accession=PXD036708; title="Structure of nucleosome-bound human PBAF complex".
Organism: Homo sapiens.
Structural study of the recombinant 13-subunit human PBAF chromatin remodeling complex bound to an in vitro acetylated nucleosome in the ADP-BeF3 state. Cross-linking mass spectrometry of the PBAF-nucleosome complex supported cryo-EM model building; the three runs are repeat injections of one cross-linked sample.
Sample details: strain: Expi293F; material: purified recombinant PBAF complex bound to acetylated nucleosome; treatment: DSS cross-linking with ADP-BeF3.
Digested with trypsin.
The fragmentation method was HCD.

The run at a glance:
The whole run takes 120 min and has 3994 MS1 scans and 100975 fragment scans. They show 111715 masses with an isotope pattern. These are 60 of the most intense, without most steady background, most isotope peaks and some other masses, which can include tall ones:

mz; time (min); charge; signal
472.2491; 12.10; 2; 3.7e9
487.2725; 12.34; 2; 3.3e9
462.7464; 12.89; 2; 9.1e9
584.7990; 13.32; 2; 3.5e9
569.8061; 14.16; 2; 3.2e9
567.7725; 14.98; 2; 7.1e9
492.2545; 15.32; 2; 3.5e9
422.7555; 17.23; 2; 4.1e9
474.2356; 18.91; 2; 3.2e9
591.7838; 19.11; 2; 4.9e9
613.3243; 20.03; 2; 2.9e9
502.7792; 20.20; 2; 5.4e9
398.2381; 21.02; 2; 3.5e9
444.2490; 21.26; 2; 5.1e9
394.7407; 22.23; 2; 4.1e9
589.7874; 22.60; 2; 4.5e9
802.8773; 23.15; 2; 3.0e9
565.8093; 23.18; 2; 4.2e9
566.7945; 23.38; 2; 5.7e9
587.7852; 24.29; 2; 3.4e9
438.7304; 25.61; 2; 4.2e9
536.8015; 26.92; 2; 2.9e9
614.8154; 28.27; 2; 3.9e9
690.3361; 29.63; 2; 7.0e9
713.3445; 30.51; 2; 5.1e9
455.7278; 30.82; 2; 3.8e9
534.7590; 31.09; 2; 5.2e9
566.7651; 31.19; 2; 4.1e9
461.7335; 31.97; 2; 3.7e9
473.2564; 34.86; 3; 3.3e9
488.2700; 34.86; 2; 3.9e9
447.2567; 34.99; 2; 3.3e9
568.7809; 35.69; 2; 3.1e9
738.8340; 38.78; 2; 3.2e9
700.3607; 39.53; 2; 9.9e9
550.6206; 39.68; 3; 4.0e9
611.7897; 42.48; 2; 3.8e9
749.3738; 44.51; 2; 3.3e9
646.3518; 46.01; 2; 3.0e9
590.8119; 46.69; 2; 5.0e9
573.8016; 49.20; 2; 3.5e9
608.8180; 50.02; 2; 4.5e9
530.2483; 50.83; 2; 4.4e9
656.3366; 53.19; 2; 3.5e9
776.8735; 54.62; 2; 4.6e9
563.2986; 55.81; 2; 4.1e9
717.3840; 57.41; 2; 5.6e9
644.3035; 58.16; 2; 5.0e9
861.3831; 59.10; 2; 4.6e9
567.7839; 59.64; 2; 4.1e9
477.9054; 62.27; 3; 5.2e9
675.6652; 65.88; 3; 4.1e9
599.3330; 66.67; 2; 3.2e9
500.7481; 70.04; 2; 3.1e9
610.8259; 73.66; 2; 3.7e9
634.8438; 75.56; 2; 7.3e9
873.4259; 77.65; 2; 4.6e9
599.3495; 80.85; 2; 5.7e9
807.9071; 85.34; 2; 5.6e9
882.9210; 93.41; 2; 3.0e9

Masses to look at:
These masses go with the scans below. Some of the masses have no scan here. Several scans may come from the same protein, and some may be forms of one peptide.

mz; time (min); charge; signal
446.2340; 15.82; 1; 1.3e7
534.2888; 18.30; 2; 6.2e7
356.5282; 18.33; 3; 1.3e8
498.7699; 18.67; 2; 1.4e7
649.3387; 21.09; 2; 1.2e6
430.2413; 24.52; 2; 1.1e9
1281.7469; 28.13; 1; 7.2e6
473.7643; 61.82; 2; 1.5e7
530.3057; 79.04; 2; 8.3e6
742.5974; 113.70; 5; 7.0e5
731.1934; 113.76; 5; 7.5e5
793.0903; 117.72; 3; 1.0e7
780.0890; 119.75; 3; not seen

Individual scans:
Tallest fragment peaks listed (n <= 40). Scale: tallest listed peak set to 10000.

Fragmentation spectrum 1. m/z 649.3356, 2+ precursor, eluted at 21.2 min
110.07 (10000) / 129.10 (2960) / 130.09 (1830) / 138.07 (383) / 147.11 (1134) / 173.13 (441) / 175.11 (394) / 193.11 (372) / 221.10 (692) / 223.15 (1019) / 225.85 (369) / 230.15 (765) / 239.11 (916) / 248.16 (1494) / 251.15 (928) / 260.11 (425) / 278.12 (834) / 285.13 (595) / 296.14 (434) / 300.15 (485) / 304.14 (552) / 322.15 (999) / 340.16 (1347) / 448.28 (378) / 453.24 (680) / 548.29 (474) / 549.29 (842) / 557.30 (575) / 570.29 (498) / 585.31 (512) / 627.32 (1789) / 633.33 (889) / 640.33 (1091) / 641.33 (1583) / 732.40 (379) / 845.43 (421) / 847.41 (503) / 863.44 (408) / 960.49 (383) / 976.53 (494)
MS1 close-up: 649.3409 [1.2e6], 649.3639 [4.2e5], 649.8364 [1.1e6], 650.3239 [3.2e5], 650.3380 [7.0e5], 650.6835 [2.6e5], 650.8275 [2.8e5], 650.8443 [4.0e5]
Possible peptides: no peptide assigned

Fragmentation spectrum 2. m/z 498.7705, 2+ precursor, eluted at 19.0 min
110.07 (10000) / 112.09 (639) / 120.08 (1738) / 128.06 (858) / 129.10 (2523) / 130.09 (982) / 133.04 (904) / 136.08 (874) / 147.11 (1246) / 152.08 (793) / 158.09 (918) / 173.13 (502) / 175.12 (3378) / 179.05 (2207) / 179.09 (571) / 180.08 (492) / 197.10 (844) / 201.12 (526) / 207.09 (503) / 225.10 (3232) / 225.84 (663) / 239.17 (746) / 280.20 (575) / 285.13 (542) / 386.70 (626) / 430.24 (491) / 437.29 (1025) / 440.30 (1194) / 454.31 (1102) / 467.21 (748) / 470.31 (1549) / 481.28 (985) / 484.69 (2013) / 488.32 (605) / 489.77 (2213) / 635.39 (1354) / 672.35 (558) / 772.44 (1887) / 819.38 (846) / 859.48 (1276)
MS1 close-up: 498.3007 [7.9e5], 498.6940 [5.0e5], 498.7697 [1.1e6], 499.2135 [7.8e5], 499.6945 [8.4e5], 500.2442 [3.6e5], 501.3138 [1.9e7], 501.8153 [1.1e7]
Possible peptides:
* HSHFISLR (prob. 99%)
Peak assignments: 110.07 = imm(H), 175.12 = y1, 225.10 = b2, 489.77 = parent-H2O^2, 772.44 = y6, 120.08 = imm(F), 470.31 = y4-H2O, 635.39 = y5, 859.48 = y7, 158.09 = y1-NH3, 197.10 = a2, 112.09 = imm(R-NH3), 488.32 = y4, 285.13 = int(HF), 201.12 = int(IS), 207.09 = b2-H2O, 173.13 = int(IS-CO), 430.24 = y7^2

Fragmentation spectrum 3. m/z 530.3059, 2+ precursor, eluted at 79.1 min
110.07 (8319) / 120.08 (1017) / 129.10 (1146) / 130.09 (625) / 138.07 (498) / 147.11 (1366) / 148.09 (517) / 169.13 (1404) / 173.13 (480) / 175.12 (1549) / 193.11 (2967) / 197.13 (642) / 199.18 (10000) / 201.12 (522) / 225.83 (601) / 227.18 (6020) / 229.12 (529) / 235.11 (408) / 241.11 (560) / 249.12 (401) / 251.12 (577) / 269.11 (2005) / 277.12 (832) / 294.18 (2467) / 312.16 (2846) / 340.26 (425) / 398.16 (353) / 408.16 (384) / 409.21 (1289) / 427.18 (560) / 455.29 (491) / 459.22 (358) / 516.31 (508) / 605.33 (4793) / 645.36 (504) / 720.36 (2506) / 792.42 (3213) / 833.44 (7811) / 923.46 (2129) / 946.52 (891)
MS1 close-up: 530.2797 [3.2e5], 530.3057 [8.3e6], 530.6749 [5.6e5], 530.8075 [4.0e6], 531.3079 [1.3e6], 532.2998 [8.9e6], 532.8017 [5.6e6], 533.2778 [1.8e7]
Possible peptides:
* LLLDPVDFK (prob. 99%)
Peak assignments: 199.18 = a2, 833.44 = y7, 227.18 = b2, 605.33 = y5, 312.16 = int(DPV), 720.36 = y6, 294.18 = y2, 169.13 = int(PV-CO), 147.11 = y1, 409.21 = y3, 129.10 = y1-H2O, 120.08 = imm(F), 946.52 = y8, 197.13 = int(PV), 130.09 = y1-NH3, 427.18 = int(DPVD), 229.12 = int(LD), 201.12 = int(LD-CO), 455.29 = b4, 340.26 = b3, 459.22 = int(PVDF)

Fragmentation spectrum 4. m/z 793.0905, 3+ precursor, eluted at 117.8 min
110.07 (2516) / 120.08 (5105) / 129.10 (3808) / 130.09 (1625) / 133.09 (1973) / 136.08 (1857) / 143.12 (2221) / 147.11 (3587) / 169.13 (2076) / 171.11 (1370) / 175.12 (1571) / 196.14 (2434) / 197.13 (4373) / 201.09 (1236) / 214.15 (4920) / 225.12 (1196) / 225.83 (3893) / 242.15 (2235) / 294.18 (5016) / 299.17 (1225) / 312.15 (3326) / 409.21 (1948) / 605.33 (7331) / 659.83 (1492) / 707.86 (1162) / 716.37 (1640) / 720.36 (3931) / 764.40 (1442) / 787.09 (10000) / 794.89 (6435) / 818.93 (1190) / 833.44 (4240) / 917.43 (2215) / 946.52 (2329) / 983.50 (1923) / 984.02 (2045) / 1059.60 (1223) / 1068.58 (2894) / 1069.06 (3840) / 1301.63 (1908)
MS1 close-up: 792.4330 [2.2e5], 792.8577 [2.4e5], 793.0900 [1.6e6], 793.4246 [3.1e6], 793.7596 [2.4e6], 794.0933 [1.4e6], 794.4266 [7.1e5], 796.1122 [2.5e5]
Against scan 3, this peptide measures about 1317.65 Da heavier. Shared peaks include that scan's y1, y2, y3, y5, y6, y7 and y8.
Possible peptides:
* QLGLDTLGNIAAELLLDPVDFK, carrying a sodium ion in place of a proton (+21.982 Da) at an undetermined site (prob. 90%)
Peak assignments: 787.09 = parent-H2O^3, 605.33 = y5, 120.08 = imm(F), 294.18 = y2, 214.15 = a2, 197.13 = int(PV), 833.44 = y7, 720.36 = y6, 129.10 = y1-H2O, 147.11 = y1, 312.15 = int(DPV), 1068.58 = y20^2, 946.52 = y8, 242.15 = b2, 143.12 = int(LG-CO), 169.13 = int(PV-CO), 409.21 = y3, 983.50 = y18^2, 1301.63 = b13-NH3, 130.09 = y1-NH3, 171.11 = int(LG), 299.17 = b3, 1059.60 = y9, 225.12 = b2-NH3, 818.93 = y15^2

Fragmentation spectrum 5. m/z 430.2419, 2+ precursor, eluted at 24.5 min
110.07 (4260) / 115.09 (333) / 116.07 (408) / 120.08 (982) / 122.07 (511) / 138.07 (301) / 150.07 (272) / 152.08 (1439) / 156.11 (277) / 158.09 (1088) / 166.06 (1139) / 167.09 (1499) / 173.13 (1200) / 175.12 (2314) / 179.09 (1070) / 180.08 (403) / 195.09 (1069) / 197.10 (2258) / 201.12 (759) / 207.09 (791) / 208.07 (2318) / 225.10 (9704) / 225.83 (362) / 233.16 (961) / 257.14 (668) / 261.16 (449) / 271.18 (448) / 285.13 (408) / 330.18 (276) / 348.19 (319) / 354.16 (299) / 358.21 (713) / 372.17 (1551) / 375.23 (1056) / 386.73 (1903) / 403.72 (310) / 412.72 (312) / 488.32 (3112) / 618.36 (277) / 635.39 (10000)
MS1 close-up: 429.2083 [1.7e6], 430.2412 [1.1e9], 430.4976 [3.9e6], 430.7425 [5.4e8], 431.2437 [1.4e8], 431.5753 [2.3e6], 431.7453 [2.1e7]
Against scan 2, the neutral mass is about 137.06 Da lighter. Recurring here: that scan's y1, y4 and y5.
Possible peptides:
* SHFISLR (prob. 99%)
Peak assignments: 635.39 = y5, 225.10 = b2, 110.07 = imm(H), 488.32 = y4, 175.12 = y1, 197.10 = a2, 386.73 = y6^2, 372.17 = b3, 173.13 = int(IS-CO), 158.09 = y1-NH3, 375.23 = y3, 120.08 = imm(F), 233.16 = int(FI-CO), 207.09 = b2-H2O, 201.12 = int(IS), 358.21 = y3-NH3, 257.14 = int(HF-CO), 261.16 = int(FI), 271.18 = y2-NH3, 285.13 = int(HF), 348.19 = int(FIS), 354.16 = b3-H2O, 618.36 = y5-NH3, 330.18 = int(FIS-H2O)

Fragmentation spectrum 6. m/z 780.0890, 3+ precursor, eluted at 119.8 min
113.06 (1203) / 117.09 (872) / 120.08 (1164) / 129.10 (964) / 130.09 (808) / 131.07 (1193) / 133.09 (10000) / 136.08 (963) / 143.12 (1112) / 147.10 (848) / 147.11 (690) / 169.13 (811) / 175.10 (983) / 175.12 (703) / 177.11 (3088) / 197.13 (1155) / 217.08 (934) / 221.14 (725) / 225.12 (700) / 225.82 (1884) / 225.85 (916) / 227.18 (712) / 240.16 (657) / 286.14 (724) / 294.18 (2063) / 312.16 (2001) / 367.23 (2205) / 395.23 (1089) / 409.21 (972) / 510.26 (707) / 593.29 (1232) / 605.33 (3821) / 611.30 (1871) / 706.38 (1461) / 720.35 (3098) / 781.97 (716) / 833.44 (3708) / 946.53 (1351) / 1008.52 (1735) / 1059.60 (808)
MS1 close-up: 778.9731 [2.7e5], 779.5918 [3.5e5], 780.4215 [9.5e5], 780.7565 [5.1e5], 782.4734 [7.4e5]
Compared with scan 4, this peptide measures about 39.00 Da lighter. Recurring here: scan 4's y1, y2, y3, y5, y6, y7, y8 and y9.
Possible peptides:
* (pyro)-QLGLDTLGNIAAELLLDPVDFK (prob. 99%)
Peak assignments: 605.33 = y5, 833.44 = y7, 720.35 = y6, 367.23 = a4, 294.18 = y2, 312.16 = int(DPV), 611.30 = b6, 1008.52 = b10, 706.38 = b7-H2O, 946.53 = y8, 593.29 = b6-H2O, 120.08 = imm(F), 197.13 = a2, 395.23 = b4, 409.21 = y3, 129.10 = y1-H2O, 217.08 = int(DT), 130.09 = y1-NH3, 1059.60 = y9, 286.14 = int(GLD), 227.18 = int(LL), 510.26 = b5, 225.12 = b2, 147.11 = y1

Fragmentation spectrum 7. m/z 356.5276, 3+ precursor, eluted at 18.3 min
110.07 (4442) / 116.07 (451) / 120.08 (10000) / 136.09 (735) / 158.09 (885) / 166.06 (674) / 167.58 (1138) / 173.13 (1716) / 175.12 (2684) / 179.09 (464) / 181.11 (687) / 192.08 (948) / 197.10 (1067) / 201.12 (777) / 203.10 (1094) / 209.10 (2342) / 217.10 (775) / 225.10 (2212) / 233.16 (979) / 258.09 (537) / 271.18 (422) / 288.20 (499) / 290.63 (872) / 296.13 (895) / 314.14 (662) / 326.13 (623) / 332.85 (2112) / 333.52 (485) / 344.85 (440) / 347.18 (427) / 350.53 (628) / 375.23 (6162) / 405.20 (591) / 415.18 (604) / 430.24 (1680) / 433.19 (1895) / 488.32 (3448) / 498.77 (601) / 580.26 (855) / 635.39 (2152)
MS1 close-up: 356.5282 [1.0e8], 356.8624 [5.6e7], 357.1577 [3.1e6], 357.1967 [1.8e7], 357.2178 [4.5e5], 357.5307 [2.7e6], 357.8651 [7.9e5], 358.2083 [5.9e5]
Against scan 2, the neutral mass is about 71.03 Da heavier. Recurring here: scan 2's y1, y4, y5 and y7^2. Moved by the same mass: scan 2's b2 to 296.13 (b3 here).
Possible peptides:
* AHSHFISLR (prob. 99%)
Peak assignments: 120.08 = imm(F), 375.23 = y3, 110.07 = imm(H), 488.32 = y4, 175.12 = y1, 209.10 = b2, 225.10 = int(HS), 635.39 = y5, 332.85 = y8^3, 433.19 = b4, 173.13 = int(IS-CO), 430.24 = y7^2, 197.10 = int(HS-CO), 296.13 = b3, 158.09 = y1-NH3, 290.63 = b5^2, 580.26 = b5, 201.12 = int(IS), 217.10 = b4^2, 181.11 = a2, 350.53 = parent-H2O^3, 415.18 = b4-H2O, 498.77 = y8^2, 405.20 = a4, 288.20 = y2, 347.18 = b6^2, 271.18 = y2-NH3

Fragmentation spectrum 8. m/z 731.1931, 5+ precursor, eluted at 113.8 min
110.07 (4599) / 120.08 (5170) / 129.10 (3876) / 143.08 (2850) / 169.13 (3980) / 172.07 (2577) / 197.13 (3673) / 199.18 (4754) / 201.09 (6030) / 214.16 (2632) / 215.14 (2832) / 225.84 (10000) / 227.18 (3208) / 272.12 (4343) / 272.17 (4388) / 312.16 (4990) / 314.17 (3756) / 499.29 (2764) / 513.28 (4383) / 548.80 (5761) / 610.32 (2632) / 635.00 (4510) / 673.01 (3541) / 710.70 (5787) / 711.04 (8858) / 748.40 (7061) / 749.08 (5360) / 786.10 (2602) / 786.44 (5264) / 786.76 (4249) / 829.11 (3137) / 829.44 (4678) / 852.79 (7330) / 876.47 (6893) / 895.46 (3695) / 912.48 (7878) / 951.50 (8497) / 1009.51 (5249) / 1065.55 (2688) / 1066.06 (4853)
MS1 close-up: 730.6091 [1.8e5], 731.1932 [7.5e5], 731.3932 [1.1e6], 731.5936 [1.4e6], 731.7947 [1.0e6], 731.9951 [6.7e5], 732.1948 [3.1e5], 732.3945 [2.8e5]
Possible peptides:
* QLGLDTLGNIAAELLLDPVDFKTTHLMFHTVTK (prob. 90%)
Peak assignments: 711.04 = y18^3 M+1, 951.50 = y16^2, 912.48 = b9, 852.79 = y22^3, 748.40 = y19^3, 876.47 = y23^3, 710.70 = y18^3, 786.44 = y20^3 M+1, 120.08 = imm(F), 312.16 = int(DPV), 1066.06 = y18^2 M+1, 110.07 = imm(H), 272.12 = int(AAE), 129.10 = y1-H2O, 314.17 = int(AEL), 895.46 = b9-NH3, 673.01 = y17^3, 829.11 = y21^3, 1065.55 = y18^2, 214.16 = a2, 610.32 = b6-H2O, 786.10 = y20^3

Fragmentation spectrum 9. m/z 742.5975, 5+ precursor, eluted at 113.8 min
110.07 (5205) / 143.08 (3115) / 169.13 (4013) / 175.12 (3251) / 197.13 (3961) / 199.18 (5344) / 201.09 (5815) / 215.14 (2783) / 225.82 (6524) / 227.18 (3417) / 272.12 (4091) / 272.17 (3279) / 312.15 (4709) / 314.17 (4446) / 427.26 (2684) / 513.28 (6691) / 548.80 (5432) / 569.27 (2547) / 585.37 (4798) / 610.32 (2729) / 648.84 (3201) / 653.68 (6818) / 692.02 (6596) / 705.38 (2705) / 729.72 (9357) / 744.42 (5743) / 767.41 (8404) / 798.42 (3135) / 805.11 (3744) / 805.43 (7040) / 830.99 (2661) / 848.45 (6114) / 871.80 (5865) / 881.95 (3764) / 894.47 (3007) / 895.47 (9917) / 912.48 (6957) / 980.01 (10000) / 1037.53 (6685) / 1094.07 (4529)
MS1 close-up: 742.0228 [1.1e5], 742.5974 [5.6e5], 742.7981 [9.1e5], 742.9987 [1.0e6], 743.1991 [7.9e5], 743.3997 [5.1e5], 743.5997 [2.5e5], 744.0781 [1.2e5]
Possible peptides:
* QLGLDTLGNIAAELLLDPVDFK(cam)TTHLMFHTVTK (prob. 10%)
* QLGLDTLGNIAAELLLDPVDFKTTH(cam)LMFHTVTK (prob. 10%)
* QLGLDTLGNIAAELLLDPVDFKTTHLMFH(cam)TVTK (prob. 5%)
* QLGLDTLGNIAAELLLDPVDFKTTHLM(cam)FHTVTK (prob. 5%)
The doubt is over which residue is modified.
Peak assignments, taking the likeliest candidate: 980.01 = y16^2, 895.47 = y23^3, 729.72 = y18^3, 767.41 = y19^3, 912.48 = b9, 653.68 = y16^3, 1037.53 = y17^2, 692.02 = y17^3, 871.80 = y22^3, 201.09 = int(AE), 199.18 = int(LL-CO), 110.07 = imm(H), 312.15 = int(DPV), 1094.07 = y18^2, 314.17 = int(AEL), 272.12 = int(AAE), 169.13 = int(PV-CO), 197.13 = int(PV), 881.95 = y14^2, 805.11 = y20^3, 227.18 = int(LL), 798.42 = b8, 143.08 = int(AA), 894.47 = b9-H2O, 215.14 = int(TL), 610.32 = b6-H2O, 427.26 = int(AELL)

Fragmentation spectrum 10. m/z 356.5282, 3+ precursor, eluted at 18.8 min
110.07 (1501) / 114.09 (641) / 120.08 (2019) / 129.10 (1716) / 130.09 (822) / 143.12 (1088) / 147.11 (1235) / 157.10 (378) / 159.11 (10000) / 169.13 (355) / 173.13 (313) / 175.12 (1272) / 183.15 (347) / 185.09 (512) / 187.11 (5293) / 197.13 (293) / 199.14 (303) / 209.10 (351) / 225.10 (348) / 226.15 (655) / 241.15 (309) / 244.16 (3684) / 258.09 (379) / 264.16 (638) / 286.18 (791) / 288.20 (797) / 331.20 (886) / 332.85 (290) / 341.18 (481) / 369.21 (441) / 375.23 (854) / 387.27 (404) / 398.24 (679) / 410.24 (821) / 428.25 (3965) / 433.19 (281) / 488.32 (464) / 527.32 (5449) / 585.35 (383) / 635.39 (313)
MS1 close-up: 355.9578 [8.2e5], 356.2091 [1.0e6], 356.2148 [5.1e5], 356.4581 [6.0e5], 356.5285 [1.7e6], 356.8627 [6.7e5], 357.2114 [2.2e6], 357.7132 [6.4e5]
The same precursor as scan 7. The peaks in common include that scan's b2, b4, y1, y2, y3, y4, y5 and y8^3.
Possible peptides:
* AHSHFISLR (prob. 90%)
Peak assignments: 120.08 = imm(F), 110.07 = imm(H), 175.12 = y1, 375.23 = y3, 288.20 = y2, 488.32 = y4, 209.10 = b2, 635.39 = y5, 332.85 = y8^3, 433.19 = b4

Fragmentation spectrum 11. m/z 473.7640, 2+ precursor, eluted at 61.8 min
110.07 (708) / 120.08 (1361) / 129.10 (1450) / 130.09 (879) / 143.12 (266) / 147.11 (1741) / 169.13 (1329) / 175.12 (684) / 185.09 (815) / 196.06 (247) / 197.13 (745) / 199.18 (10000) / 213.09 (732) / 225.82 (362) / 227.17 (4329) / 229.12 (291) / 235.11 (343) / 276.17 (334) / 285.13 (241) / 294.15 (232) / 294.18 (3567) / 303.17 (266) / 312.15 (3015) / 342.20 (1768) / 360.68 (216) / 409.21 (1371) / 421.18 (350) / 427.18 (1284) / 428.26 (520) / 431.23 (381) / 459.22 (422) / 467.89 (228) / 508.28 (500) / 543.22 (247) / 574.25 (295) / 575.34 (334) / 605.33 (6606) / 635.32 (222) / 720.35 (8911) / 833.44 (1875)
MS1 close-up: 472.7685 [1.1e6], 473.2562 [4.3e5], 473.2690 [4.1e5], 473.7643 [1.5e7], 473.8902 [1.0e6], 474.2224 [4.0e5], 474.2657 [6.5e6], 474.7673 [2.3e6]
Relative to scan 3, the neutral mass is about 113.08 Da lighter. The peaks in common include that scan's b2, y1, y2, y3, y5, y6 and y7. Shifted by that mass: scan 3's b4 to 342.20 (b3 here).
Possible peptides:
* LLDPVDFK (prob. 99%)
Peak assignments: 199.18 = a2, 720.35 = y6, 605.33 = y5, 227.17 = b2, 294.18 = y2, 312.15 = int(DPV), 833.44 = y7, 342.20 = b3, 147.11 = y1, 129.10 = y1-H2O, 409.21 = y3, 120.08 = imm(F), 169.13 = int(PV-CO), 427.18 = int(DPVD), 130.09 = y1-NH3, 185.09 = int(DP-CO), 197.13 = int(PV), 213.09 = int(DP), 508.28 = y4, 459.22 = int(PVDF), 276.17 = y2-H2O, 229.12 = int(LD), 303.17 = y5^2, 360.68 = y6^2

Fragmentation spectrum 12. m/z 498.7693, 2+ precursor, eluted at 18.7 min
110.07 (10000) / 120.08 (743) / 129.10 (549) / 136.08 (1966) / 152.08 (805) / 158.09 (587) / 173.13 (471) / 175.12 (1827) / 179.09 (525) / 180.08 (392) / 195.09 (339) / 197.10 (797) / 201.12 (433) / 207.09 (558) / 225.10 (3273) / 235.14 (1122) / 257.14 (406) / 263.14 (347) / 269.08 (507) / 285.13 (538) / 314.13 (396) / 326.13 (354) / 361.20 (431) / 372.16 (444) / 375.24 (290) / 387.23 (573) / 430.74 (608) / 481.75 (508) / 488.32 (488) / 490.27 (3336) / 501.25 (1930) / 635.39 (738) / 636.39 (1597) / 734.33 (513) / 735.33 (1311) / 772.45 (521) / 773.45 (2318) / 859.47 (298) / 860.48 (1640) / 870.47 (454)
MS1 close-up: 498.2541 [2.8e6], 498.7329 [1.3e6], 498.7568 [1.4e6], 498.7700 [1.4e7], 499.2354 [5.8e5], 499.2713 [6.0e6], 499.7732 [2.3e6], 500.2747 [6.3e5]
Same precursor as scan 2 and at about the same time. Recurring here: that scan's b2, y1, y4, y5, y6 and y7.
Possible peptides:
* HSHFISLR (prob. 99%)
Peak assignments: 110.07 = imm(H), 225.10 = b2, 175.12 = y1, 197.10 = a2, 120.08 = imm(F), 635.39 = y5, 158.09 = y1-NH3, 207.09 = b2-H2O, 285.13 = int(HF), 772.45 = y6, 488.32 = y4, 173.13 = int(IS-CO), 372.16 = int(SHF), 201.12 = int(IS), 257.14 = int(HF-CO), 859.47 = y7, 375.24 = y3

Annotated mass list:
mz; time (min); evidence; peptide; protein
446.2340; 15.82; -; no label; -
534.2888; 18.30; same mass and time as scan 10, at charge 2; AHSHFISLR; ARID2
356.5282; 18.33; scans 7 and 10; AHSHFISLR; ARID2
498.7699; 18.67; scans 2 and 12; HSHFISLR; ARID2
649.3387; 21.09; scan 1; no label; -
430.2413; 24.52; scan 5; SHFISLR; ARID2
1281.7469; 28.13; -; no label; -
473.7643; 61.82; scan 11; LLDPVDFK; ARID2
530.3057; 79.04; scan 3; LLLDPVDFK; ARID2
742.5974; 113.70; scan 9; QLGLDTLGNIAAELLLDPVDFK(cam)TTHLMFHTVTK (only a guess); ARID2, if the peptide is right
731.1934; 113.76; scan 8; QLGLDTLGNIAAELLLDPVDFKTTHLMFHTVTK; ARID2
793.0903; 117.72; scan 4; QLGLDTLGNIAAELLLDPVDFK, carrying a sodium ion in place of a proton (+21.982 Da) at an undetermined site; ARID2
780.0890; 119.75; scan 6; (pyro)-QLGLDTLGNIAAELLLDPVDFK; ARID2

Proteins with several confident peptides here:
- Scans 2, 3, 4, 5, 6, 7, 8, 10, 11 and 12: 7 peptides of AT-rich interactive domain-containing protein 2 (ARID2, Q68CP9). These scans cover residues 320-361 of its 1835 residues. Scan 9 may belong here too.